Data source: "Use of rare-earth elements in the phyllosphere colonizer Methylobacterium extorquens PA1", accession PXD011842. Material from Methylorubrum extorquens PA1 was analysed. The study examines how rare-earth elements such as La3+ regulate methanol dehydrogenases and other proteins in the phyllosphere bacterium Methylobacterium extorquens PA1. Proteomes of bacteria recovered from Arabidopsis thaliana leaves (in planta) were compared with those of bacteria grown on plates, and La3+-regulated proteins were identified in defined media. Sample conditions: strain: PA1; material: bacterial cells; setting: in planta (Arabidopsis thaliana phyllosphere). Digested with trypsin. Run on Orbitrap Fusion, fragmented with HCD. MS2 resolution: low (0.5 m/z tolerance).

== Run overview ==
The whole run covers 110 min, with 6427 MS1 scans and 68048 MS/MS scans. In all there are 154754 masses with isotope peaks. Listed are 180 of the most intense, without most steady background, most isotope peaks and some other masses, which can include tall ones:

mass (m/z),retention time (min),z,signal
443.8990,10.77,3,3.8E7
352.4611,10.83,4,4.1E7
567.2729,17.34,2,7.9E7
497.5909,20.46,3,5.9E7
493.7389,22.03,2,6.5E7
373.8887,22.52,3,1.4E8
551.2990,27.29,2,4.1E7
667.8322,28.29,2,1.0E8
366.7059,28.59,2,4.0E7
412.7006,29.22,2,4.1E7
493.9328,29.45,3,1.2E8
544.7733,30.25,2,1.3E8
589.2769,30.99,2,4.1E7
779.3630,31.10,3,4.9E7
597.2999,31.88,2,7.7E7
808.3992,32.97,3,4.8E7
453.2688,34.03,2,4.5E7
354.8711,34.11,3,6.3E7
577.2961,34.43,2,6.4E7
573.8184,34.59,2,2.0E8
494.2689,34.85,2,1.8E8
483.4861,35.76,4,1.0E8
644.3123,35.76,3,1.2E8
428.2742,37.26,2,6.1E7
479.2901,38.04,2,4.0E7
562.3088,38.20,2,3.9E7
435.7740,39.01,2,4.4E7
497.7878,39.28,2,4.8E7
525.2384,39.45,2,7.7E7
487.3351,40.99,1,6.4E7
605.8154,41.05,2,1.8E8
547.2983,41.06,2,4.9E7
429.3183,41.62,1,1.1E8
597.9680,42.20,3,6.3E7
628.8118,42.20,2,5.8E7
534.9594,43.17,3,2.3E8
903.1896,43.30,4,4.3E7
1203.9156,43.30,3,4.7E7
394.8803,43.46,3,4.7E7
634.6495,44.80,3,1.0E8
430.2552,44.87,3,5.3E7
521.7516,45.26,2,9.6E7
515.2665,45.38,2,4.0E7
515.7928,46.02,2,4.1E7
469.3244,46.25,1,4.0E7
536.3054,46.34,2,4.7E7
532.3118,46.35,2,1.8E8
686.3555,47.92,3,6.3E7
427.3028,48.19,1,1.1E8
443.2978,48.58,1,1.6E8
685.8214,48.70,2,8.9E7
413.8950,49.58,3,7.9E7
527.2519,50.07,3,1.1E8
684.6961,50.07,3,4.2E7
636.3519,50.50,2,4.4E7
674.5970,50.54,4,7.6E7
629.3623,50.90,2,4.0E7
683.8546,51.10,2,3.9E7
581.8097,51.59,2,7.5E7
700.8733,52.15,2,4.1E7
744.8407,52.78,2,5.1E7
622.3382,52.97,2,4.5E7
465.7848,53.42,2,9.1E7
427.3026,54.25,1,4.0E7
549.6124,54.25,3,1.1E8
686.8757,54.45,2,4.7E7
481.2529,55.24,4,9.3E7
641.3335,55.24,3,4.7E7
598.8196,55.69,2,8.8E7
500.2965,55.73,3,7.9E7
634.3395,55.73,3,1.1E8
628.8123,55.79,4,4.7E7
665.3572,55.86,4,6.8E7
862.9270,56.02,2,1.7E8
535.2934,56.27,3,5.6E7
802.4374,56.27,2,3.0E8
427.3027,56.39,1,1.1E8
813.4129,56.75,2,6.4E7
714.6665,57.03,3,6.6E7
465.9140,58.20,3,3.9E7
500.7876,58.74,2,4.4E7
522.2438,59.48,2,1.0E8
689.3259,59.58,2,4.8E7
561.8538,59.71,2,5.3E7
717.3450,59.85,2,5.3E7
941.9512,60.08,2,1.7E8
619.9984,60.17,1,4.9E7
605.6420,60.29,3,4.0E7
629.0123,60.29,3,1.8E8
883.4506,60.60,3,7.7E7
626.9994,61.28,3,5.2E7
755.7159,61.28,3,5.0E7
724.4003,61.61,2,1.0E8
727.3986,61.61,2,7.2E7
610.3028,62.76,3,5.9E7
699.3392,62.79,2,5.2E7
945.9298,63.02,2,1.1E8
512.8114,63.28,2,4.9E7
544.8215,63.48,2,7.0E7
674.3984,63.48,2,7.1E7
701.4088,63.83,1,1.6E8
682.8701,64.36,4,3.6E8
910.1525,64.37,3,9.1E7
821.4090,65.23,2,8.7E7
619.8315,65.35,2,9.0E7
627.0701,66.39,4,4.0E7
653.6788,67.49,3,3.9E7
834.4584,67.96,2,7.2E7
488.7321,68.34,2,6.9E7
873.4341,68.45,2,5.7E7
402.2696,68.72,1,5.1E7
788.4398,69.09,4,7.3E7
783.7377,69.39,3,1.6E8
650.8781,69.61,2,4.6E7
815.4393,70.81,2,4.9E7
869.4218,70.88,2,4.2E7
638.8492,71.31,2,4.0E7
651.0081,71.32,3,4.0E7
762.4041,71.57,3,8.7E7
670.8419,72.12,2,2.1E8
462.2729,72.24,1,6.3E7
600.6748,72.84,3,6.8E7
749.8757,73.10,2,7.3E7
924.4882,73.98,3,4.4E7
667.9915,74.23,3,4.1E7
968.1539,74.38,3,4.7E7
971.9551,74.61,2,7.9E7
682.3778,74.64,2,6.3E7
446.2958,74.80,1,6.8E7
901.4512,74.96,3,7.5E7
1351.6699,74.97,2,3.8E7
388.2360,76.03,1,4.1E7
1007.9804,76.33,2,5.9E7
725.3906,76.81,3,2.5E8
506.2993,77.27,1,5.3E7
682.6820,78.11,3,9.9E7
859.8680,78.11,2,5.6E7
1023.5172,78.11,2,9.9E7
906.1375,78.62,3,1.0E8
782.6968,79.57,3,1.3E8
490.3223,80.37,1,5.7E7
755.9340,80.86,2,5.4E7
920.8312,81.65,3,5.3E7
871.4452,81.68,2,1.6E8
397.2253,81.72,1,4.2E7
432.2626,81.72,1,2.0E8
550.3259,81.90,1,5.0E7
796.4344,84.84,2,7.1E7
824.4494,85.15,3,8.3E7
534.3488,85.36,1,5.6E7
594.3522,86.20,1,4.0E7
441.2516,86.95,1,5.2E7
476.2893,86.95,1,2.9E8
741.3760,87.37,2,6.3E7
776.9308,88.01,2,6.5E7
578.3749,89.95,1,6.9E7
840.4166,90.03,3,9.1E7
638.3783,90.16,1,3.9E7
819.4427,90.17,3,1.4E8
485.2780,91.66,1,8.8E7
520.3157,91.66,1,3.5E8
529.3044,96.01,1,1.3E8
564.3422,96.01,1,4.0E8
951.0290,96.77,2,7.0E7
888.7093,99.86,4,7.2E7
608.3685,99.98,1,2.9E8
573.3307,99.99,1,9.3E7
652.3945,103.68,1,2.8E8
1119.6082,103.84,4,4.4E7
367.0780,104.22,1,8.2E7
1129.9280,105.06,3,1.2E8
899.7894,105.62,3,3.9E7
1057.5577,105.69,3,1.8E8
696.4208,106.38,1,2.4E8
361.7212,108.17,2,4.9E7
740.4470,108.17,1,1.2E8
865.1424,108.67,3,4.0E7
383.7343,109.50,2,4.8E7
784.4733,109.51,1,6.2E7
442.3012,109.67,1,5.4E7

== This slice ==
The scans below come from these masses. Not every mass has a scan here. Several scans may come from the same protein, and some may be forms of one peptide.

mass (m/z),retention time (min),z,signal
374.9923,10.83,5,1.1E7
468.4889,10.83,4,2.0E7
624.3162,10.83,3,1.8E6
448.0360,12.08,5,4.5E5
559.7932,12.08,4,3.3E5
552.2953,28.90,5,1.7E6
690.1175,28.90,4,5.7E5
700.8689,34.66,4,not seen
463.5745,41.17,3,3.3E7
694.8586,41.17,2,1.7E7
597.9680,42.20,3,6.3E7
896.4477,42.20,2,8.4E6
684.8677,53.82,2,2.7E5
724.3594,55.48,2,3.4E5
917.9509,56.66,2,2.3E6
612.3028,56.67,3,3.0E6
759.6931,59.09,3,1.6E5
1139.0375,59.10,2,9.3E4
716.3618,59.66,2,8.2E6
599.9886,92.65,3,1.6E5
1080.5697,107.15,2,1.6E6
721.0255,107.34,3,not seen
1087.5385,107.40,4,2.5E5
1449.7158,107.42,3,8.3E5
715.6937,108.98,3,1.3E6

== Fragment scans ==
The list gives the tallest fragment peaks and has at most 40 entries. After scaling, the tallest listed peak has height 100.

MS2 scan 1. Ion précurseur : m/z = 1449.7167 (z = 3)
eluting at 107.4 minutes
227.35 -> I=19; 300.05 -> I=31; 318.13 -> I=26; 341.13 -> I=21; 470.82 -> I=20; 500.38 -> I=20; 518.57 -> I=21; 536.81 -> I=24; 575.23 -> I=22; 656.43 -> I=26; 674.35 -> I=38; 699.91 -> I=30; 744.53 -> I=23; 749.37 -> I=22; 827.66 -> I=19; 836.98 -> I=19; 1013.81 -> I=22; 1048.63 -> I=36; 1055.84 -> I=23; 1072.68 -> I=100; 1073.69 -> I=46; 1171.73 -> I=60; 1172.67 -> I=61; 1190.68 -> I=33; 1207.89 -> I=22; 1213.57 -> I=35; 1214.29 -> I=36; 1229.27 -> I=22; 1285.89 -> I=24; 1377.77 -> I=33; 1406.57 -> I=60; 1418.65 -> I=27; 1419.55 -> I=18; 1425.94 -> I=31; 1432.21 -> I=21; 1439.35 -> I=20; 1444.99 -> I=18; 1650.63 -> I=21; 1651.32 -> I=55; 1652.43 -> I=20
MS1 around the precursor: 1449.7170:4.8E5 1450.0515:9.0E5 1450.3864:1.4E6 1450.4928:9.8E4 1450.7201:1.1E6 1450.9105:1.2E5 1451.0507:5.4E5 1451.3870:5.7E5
Ion assignments:
mz,ion
1072.68,y_9
536.81,y_9++
1171.73,y_10 +V
699.91,y_12++ +LI
1213.57,y_22++
1650.63,y_30++
318.13,b_3 +TTD
575.23,b_6 +VTG
1048.63,b_10
1425.94,b_27++
656.43,y_5-H2O or b_7-H2O
674.35,b_7 or y_5
1073.69,y_9 isotope
Interpretation: TTDVTGVC[+57.0215]TLPEGTEMVMPGDNVTMDVVLIVPVAMEEKLR (confidence 90%)
From: Elongation factor Tu (tuf, A0AAX3WDS1, Methylorubrum extorquens)

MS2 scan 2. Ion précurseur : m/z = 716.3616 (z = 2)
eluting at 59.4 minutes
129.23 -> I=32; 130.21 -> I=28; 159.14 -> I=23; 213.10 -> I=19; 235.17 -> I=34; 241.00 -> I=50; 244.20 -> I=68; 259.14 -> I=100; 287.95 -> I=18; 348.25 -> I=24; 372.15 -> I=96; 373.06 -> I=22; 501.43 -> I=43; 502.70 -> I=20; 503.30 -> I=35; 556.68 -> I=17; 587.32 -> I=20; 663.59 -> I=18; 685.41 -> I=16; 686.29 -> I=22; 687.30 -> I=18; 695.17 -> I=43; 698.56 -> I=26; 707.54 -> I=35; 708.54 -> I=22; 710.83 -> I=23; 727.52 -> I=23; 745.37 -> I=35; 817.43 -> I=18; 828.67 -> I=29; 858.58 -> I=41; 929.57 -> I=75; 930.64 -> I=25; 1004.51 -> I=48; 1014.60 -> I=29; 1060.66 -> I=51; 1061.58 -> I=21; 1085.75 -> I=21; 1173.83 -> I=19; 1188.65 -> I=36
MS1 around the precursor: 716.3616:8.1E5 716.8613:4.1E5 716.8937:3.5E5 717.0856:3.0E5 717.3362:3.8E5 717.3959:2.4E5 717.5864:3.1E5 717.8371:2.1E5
Ion assignments:
mz,ion
244.20,y_2 +PK
501.43,y_4 +KE
745.37,y_6 +ED
858.58,y_7 +L
929.57,y_8 +A
1060.66,y_9 +M
1173.83,y_10 +L
587.32,y_10++
259.14,b_3 +[+43.0058]-GSA
372.15,b_4 +L
503.30,b_5 +M
1188.65,b_11
129.23,y_1-H2O
727.52,y_6-H2O
707.54,precursor-H2O++
373.06,b_4 isotope
930.64,y_8 isotope
1061.58,y_9 isotope
Interpretation: [+43.0058]-GSALMALEDKEPK (confidence 70%); alternatively something else (confidence 30%)
From: Elongation factor Tu (tuf, A0AAX3WDS1, Methylorubrum extorquens), if the peptide is right

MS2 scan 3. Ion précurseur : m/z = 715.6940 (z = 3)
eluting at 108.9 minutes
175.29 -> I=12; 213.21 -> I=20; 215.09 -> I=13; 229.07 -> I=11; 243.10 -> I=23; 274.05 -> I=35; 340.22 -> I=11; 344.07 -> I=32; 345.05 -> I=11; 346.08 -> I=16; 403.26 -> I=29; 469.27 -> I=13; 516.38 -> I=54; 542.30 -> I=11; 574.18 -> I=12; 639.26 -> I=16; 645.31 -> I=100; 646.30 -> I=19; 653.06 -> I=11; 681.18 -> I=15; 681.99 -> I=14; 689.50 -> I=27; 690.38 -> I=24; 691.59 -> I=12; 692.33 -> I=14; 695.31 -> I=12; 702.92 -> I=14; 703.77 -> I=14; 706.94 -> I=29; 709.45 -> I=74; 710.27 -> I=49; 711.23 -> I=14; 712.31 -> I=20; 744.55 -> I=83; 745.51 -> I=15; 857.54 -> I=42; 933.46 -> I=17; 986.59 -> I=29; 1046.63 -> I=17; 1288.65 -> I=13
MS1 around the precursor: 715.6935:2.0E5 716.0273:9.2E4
Ion assignments:
mz,ion
175.29,y_1 +R
274.05,y_2 +V
403.26,y_3 +E
516.38,y_4 +L
645.31,y_5 +E
744.55,y_6 +V
857.54,y_7 +L
986.59,y_8 +E
215.09,b_2 +VD
346.08,b_3 +M
933.46,b_8
1046.63,b_9 +L
1288.65,b_11 +LE
542.30,b_5-H2O
692.33,b_12-H2O++
646.30,y_5 isotope
745.51,y_6 isotope
Interpretation: VDMVDDEELLELVELEVR (confidence 99%)
From: Elongation factor Tu (tuf, A0AAX3WDS1, Methylorubrum extorquens)

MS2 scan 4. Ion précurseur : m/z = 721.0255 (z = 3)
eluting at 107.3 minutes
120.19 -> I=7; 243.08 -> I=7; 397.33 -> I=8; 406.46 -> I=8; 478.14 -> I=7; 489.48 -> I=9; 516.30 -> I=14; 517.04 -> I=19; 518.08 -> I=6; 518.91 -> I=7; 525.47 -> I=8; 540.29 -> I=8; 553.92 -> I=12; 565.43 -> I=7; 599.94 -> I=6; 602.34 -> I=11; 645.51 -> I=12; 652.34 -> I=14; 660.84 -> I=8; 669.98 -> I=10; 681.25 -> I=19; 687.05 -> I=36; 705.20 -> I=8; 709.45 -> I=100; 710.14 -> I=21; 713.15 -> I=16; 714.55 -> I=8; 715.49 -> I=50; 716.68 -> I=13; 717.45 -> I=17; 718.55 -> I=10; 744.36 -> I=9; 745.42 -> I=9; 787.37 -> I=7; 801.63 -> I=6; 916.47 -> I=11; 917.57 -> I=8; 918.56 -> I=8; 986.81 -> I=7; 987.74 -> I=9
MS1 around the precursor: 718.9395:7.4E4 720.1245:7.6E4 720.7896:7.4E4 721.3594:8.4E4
Against scan 3, the neutral mass is about 15.99 Da heavier. The peaks in common include that scan's y_4, y_5 and y_6.
Ion assignments:
mz,ion
516.30,y_4
645.51,y_5 +E
744.36,y_6 +V
709.45,b_12++
Interpretation: VDM[+15.9949]VDDEELLELVELEVR (confidence 60%); alternatively something else (confidence 40%)
From: Elongation factor Tu (tuf, A0AAX3WDS1, Methylorubrum extorquens), if the peptide is right

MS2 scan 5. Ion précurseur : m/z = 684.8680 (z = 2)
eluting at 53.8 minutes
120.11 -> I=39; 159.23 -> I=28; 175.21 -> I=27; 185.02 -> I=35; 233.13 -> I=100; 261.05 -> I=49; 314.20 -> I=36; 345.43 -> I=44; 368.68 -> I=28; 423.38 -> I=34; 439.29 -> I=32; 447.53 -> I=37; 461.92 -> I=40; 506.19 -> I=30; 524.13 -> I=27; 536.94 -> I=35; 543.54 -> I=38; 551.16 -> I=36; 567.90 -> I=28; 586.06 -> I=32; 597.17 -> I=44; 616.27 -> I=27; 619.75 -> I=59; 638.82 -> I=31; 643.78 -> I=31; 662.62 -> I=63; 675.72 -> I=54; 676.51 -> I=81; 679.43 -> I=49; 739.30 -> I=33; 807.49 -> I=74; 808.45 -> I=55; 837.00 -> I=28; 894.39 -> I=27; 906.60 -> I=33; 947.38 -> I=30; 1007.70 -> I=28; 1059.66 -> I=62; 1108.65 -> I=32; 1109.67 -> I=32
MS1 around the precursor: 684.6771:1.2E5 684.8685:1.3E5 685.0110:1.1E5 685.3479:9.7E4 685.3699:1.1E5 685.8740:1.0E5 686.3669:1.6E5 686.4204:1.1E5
Ion assignments:
mz,ion
175.21,y_1 +R
423.38,y_3 +FT
551.16,y_4 +Q
679.43,y_5 +Q
807.49,y_6 +Q
906.60,y_7 +V
1007.70,y_8 +T
1108.65,y_9 +T
261.05,b_2 +LF
233.13,a_2
675.72,precursor-H2O++
120.11,immonium F
Interpretation: LFTTVQQQFTR (confidence 99%)
From: Luciferase-like monooxygenase (KEC54_20685, A0AAX3WBB0, Methylorubrum extorquens)

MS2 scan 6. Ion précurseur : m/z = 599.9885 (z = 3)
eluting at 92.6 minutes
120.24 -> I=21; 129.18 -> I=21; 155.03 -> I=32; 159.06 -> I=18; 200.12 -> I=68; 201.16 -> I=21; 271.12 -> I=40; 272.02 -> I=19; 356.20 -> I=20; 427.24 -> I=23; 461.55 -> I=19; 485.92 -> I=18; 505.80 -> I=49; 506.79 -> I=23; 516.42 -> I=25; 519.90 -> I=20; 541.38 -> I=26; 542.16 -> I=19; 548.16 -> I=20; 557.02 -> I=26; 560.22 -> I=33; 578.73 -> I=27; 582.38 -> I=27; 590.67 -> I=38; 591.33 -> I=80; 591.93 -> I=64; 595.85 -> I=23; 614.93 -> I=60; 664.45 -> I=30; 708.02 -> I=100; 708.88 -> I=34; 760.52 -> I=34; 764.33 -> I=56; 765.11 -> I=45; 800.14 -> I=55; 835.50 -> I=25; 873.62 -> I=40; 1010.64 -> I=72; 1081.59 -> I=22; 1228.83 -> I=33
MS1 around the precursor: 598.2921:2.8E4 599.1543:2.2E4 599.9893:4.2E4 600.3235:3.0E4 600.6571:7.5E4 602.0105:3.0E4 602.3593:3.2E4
Ion assignments:
mz,ion
516.42,y_4
760.52,y_6 +ED
873.62,y_7 +L
1010.64,y_8 +H
505.80,y_8++
1081.59,y_9 +A
541.38,y_9++
1228.83,y_10 +F
614.93,y_10++
664.45,y_11++ +V
708.02,y_12++ +S
764.33,y_13++ +L
800.14,y_14++ +A
835.50,y_15++ +A
129.18,b_2 +GA
200.12,b_3 +A
271.12,b_4 +A
519.90,b_11++
120.24,immonium F
Interpretation: GAAALSVFAHLEDLVER (confidence 99%)
From: MBL fold metallo-hydrolase (KEC54_16195, A0AAX3WBU5, Methylorubrum extorquens)

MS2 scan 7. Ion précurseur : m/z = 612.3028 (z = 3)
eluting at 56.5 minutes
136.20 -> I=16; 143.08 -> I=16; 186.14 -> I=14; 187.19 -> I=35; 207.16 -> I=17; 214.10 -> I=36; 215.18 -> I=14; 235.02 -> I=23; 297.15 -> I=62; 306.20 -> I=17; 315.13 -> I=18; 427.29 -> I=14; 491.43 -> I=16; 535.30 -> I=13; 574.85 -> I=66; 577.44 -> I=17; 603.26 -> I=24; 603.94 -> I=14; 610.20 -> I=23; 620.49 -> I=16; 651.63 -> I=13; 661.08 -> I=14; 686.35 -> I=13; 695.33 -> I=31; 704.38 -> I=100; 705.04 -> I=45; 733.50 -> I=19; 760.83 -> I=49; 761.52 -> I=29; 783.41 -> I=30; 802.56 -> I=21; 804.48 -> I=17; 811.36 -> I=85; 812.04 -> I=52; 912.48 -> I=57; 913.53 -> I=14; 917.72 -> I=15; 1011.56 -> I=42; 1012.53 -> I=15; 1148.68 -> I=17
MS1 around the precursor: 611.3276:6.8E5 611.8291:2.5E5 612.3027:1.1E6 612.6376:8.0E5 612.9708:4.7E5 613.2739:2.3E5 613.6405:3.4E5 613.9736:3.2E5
Ion assignments:
mz,ion
491.43,y_4
620.49,y_5 +E
783.41,y_6 +Y
912.48,y_7 +E
1011.56,y_8 +V
1148.68,y_9 +H
574.85,y_9++
610.20,y_10++ +A
661.08,y_11++ +T
704.38,y_12++ +S
760.83,y_13++ +I
811.36,y_14++ +T
214.10,b_2 +[+43.0058]-GI
315.13,b_3 +T
603.26,y_5-NH3
802.56,y_14-H2O++
297.15,b_3-H2O
186.14,a_2
136.20,immonium Y
913.53,y_7 isotope
1012.53,y_8 isotope
Interpretation: [+43.0058]-GITISTAHVEYETTNR (confidence 85%); alternatively something else (confidence 15%)
From: Elongation factor Tu (tuf, A0AAX3WDS1, Methylorubrum extorquens)

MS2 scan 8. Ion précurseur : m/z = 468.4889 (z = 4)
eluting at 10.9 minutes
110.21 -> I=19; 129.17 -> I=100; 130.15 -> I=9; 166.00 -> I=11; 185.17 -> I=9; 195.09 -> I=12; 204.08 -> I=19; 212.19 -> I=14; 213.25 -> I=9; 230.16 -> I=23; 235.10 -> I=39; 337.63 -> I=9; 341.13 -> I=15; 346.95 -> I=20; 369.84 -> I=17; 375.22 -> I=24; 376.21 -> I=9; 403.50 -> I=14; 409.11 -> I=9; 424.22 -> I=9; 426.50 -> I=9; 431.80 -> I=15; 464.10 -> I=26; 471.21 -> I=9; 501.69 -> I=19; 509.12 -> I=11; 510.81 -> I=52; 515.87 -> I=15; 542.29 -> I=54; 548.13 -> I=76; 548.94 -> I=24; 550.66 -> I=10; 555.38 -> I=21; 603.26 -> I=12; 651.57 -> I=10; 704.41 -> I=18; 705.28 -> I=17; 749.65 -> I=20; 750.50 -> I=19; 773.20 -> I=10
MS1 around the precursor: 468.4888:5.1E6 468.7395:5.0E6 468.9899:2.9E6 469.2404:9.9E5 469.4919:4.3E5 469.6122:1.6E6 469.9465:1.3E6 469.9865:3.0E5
Ion assignments:
mz,ion
204.08,y_2 +GK
341.13,y_3 +H
555.38,y_5 +VD
346.95,y_6++ +H
431.80,y_8++ +IG
510.81,y_10++ +GT
704.41,y_13++ +C[+57.0215]NI
773.20,y_14++ +H
515.87,y_14+++
548.13,y_15+++ +P
230.16,b_2 +TK
369.84,b_6++
426.50,b_7++ +I
129.17,y_1-H2O
212.19,b_2-H2O
375.22,y_7++ or b_10+++
110.21,immonium H
Interpretation: TKPHC[+57.0215]NIGTIGHVDHGK (confidence 99%)
From: Elongation factor Tu (tuf, A0AAX3WDS1, Methylorubrum extorquens)

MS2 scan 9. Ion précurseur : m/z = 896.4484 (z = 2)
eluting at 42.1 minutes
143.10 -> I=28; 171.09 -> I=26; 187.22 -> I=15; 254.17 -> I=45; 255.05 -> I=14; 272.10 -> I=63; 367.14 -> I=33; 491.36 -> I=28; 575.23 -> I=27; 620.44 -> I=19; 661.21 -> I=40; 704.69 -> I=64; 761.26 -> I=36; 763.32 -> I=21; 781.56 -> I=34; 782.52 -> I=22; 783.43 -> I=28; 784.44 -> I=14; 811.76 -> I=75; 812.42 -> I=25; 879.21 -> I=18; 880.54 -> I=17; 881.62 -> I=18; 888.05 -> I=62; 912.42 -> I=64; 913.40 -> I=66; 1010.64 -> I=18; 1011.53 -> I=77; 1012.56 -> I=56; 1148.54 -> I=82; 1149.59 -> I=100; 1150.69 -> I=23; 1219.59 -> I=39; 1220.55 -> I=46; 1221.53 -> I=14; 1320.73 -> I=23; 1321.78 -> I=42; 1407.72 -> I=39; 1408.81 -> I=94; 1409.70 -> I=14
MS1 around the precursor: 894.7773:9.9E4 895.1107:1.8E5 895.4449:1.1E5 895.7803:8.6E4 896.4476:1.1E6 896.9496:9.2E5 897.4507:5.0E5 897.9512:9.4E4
Compared with scan 7, this peptide measures about 43.00 Da lighter. Shared peaks include scan 7's y_7, y_8, y_9, y_9++, y_11++, y_12++, y_13++ and y_14++. Moved by the same mass: scan 7's b_2 to 171.09, b_3 to 272.10.
Ion assignments:
mz,ion
491.36,y_4
620.44,y_5 +E
783.43,y_6 +Y
912.42,y_7 +E
1011.53,y_8 +V
1148.54,y_9 +H
575.23,y_9++
1219.59,y_10 +A
1320.73,y_11 +T
661.21,y_11++
1407.72,y_12 +S
704.69,y_12++
761.26,y_13++ +I
811.76,y_14++ +T
171.09,b_2 +GI
272.10,b_3 +T
781.56,b_8
880.54,b_9 +V
254.17,b_3-H2O
763.32,b_8-H2O
143.10,a_2
782.52,b_8 isotope
784.44,y_6 isotope
1012.56,y_8 isotope
Interpretation: GITISTAHVEYETTNR (confidence 99%)
From: Elongation factor Tu (tuf, A0AAX3WDS1, Methylorubrum extorquens)

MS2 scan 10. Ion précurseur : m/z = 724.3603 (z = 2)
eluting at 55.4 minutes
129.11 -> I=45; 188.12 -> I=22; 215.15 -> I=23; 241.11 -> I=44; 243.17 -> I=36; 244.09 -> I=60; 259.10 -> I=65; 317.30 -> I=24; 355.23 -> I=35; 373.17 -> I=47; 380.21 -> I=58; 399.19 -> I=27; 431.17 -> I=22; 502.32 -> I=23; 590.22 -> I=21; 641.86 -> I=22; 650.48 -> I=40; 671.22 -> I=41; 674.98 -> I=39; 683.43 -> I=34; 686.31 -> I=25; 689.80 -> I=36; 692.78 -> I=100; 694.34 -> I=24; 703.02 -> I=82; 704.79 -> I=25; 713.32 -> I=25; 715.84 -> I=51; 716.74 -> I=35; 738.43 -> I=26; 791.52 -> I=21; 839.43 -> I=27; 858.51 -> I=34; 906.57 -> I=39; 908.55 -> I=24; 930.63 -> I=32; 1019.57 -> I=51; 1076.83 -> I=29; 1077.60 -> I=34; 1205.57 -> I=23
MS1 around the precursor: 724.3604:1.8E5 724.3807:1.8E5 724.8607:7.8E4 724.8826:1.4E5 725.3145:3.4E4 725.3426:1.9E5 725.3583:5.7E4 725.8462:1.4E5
Ion assignments:
mz,ion
244.09,y_2 +PK
373.17,y_3 +E
858.51,y_7
188.12,b_2 +[+43.0058]-GS
259.10,b_3 +A
590.22,b_6 +LM[+15.9949]A
129.11,y_1-H2O
241.11,b_3-H2O
Interpretation: [+43.0058]-GSALM[+15.9949]ALEDKEPK (confidence 60%); alternatively something else (confidence 40%)
From: Elongation factor Tu (tuf, A0AAX3WDS1, Methylorubrum extorquens), if the peptide is right

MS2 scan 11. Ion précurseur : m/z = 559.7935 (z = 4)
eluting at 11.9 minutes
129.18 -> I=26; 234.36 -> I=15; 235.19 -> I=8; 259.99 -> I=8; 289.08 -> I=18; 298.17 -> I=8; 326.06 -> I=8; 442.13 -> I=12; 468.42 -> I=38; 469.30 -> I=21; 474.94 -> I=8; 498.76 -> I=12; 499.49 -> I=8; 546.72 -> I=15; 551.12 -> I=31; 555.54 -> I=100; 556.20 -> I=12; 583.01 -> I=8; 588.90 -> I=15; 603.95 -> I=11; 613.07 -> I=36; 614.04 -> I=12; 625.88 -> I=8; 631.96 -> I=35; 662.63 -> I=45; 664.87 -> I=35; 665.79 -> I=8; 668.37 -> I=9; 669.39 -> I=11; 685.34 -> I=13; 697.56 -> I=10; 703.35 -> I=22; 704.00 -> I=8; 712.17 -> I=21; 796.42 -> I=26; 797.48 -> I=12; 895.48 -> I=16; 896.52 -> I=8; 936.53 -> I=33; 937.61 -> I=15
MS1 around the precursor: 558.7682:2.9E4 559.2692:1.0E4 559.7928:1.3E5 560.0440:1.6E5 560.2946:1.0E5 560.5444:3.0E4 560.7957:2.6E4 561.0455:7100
Ion assignments:
mz,ion
234.36,y_2 +SK
468.42,y_4 +PH
936.53,y_9
613.07,y_11++ +C[+57.0215]K
662.63,y_12++ +V
442.13,y_12+++
712.17,y_13++ +V
588.90,y_16+++ +RGQ
631.96,y_17+++ +E
664.87,y_18+++ +V
129.18,y_1-H2O
603.95,y_11-H2O++
625.88,y_17-H2O+++
668.37,b_6-H2O
669.39,b_6-NH3
796.42,b_7-H2O
895.48,b_8-H2O
703.35,y_19+++ or y_13-H2O++
555.54,precursor-H2O++++
896.52,b_8-H2O isotope
937.61,y_9 isotope
Interpretation: EDVERGQVVC[+57.0215]KPGSVKPHSK (confidence 99%)
From: Elongation factor Tu (tuf, A0AAX3WDS1, Methylorubrum extorquens)

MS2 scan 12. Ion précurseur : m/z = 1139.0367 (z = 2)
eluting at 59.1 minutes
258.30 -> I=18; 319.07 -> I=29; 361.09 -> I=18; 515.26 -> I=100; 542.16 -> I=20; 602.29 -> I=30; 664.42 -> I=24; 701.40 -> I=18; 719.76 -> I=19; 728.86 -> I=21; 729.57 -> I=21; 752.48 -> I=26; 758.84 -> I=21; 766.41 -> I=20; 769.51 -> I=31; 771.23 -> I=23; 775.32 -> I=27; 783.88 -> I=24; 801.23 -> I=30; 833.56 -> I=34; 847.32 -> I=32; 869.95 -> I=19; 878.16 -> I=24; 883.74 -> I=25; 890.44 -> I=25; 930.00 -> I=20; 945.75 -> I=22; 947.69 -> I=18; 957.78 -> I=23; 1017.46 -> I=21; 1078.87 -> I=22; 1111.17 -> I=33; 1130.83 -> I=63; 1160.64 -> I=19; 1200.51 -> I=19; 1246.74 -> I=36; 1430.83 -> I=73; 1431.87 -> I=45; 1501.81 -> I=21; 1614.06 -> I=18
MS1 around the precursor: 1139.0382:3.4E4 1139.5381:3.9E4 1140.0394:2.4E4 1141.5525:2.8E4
Ion assignments:
mz,ion
319.07,y_3 +SGR
515.26,y_5 +PV
729.57,y_7 +TL
945.75,y_9 +ES
1246.74,y_12 +PGF
1430.83,y_14 +PS
1501.81,y_15 +A
847.32,b_9
1431.87,y_14 isotope
Interpretation: SESSADAQAPSPGFESTLPVSGR (confidence 90%)
From: MBL fold metallo-hydrolase (KEC54_16195, A0AAX3WBU5, Methylorubrum extorquens)

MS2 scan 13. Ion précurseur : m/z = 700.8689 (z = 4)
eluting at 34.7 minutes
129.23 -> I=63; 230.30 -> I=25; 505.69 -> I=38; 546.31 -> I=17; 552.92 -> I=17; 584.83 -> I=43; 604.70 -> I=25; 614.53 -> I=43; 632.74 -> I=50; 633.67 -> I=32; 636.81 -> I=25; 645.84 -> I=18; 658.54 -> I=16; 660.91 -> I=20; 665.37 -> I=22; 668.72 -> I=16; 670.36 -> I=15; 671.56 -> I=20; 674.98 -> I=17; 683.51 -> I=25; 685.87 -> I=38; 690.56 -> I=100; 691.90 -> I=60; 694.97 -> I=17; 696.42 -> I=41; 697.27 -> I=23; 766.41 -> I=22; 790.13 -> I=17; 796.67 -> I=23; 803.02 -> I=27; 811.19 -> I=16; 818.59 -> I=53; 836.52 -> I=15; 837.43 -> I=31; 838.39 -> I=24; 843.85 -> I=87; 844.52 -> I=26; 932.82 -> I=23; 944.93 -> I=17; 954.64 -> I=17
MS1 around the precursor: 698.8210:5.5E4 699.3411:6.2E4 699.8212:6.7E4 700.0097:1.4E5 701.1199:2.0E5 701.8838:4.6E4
Ion assignments: none
Interpretation: no reliable match

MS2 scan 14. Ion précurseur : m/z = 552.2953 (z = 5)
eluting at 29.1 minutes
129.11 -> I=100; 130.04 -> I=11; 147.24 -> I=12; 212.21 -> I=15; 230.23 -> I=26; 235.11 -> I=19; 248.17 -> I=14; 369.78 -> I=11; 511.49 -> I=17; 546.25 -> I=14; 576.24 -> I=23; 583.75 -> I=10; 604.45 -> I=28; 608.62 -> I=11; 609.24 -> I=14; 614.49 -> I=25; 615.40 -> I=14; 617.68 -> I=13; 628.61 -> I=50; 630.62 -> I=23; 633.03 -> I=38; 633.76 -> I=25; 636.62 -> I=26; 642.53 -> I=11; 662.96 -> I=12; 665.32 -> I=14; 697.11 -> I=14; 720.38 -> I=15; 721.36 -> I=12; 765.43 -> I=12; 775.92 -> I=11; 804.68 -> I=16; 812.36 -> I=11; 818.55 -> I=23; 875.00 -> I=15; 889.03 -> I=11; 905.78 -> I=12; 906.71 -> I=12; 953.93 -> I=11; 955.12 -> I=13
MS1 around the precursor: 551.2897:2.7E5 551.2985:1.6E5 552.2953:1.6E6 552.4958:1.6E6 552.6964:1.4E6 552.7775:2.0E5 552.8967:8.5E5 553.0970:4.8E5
Compared with scan 8, the neutral mass is about 886.51 Da heavier. The peaks in common include that scan's b_2 and b_6++. Shifted by that mass, divided by the ion's charge: scan 8's y_8++ to 875.00 (y_17++ here).
Ion assignments:
mz,ion
147.24,y_1 +K
248.17,y_2 +T
604.45,y_6
804.68,y_8 +SL
905.78,y_9 +T
614.49,y_12++ +HGK
818.55,y_16++
875.00,y_17++ +I
617.68,y_18+++ +T
636.62,y_19+++ +G
230.23,b_2 +TK
369.78,b_6++
129.11,y_1-H2O
212.21,b_2-H2O
720.38,b_6-H2O
546.25,y_16+++ or y_11++
Interpretation: TKPHC[+57.0215]NIGTIGHVDHGKTSLTAAITK (confidence 99%)
From: Elongation factor Tu (tuf, A0AAX3WDS1, Methylorubrum extorquens)

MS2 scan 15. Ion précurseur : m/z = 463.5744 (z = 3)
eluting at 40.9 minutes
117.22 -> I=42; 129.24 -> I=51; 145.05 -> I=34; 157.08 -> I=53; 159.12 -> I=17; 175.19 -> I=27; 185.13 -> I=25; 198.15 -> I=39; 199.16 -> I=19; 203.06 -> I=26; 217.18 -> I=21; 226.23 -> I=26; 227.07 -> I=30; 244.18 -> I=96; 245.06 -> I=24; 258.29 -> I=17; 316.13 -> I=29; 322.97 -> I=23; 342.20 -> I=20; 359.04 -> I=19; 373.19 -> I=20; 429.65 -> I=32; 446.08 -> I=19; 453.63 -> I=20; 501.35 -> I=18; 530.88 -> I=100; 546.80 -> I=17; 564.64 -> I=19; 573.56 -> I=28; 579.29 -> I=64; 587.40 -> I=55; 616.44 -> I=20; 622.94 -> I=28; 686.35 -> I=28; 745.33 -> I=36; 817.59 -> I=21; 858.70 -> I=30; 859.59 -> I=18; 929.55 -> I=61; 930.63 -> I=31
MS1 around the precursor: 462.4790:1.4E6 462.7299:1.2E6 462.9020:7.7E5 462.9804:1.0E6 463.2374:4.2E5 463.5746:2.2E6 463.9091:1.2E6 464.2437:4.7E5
Ion assignments:
mz,ion
244.18,y_2 +PK
373.19,y_3 +E
501.35,y_4 +K
616.44,y_5 +D
745.33,y_6 +E
858.70,y_7 +L
429.65,y_7++
929.55,y_8 +A
530.88,y_9++ +M
587.40,y_10++ +L
622.94,y_11++ +A
145.05,b_2 +GS
322.97,b_7++
573.56,b_11++
129.24,y_1-H2O
226.23,y_2-H2O
227.07,y_2-NH3
198.15,b_3-H2O
117.22,a_2
859.59,y_7 isotope
930.63,y_8 isotope
Interpretation: GSALMALEDKEPK (confidence 99%)
From: Elongation factor Tu (tuf, A0AAX3WDS1, Methylorubrum extorquens)

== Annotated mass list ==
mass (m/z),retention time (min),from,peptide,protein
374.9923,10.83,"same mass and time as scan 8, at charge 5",TKPHC[+57.0215]NIGTIGHVDHGK,tuf
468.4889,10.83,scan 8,TKPHC[+57.0215]NIGTIGHVDHGK,tuf
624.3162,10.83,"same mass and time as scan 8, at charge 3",TKPHC[+57.0215]NIGTIGHVDHGK,tuf
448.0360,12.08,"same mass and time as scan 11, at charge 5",EDVERGQVVC[+57.0215]KPGSVKPHSK,tuf
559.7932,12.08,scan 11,EDVERGQVVC[+57.0215]KPGSVKPHSK,tuf
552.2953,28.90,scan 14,TKPHC[+57.0215]NIGTIGHVDHGKTSLTAAITK,tuf
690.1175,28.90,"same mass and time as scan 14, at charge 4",TKPHC[+57.0215]NIGTIGHVDHGKTSLTAAITK,tuf
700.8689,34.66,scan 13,unlabelled,-
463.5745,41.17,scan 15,GSALMALEDKEPK,tuf
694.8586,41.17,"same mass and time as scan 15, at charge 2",GSALMALEDKEPK,tuf
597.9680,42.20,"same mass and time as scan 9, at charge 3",GITISTAHVEYETTNR,tuf
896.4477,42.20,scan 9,GITISTAHVEYETTNR,tuf
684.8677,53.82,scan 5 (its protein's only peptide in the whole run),LFTTVQQQFTR,Luciferase-like monooxygenase (A0AAX3WBB0) (rests on one peptide)
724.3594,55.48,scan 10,[+43.0058]-GSALM[+15.9949]ALEDKEPK (uncertain),"tuf, if the peptide is right"
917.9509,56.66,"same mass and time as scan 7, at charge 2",[+43.0058]-GITISTAHVEYETTNR,tuf
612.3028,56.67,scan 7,[+43.0058]-GITISTAHVEYETTNR,tuf
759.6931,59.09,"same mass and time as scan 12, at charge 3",SESSADAQAPSPGFESTLPVSGR,MBL fold metallo-hydrolase (A0AAX3WBU5)
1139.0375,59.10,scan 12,SESSADAQAPSPGFESTLPVSGR,MBL fold metallo-hydrolase (A0AAX3WBU5)
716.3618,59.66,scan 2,[+43.0058]-GSALMALEDKEPK (uncertain),"tuf, if the peptide is right"
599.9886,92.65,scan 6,GAAALSVFAHLEDLVER,MBL fold metallo-hydrolase (A0AAX3WBU5)
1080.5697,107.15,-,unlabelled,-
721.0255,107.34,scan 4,VDM[+15.9949]VDDEELLELVELEVR (uncertain),"tuf, if the peptide is right"
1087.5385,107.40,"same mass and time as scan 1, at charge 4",TTDVTGVC[+57.0215]TLPEGTEMVMPGDNVTMDVVLIVPVAMEEKLR,tuf
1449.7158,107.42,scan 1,TTDVTGVC[+57.0215]TLPEGTEMVMPGDNVTMDVVLIVPVAMEEKLR,tuf
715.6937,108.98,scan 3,VDMVDDEELLELVELEVR,tuf

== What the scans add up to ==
- Scans 1, 3, 7, 8, 9, 11, 14 and 15: 7 peptides of Elongation factor Tu (tuf, A0AAX3WDS1, Methylorubrum extorquens). These scans cover residues 9-34, 60-75, 138-155, 173-185, 287-306 and 337-376 of its 396 residues. Scans 2, 4 and 10 may belong here too.
- Scans 6 and 12: 2 peptides of MBL fold metallo-hydrolase (KEC54_16195, A0AAX3WBU5, Methylorubrum extorquens). These scans cover residues 2-24 and 276-292 of its 310 residues.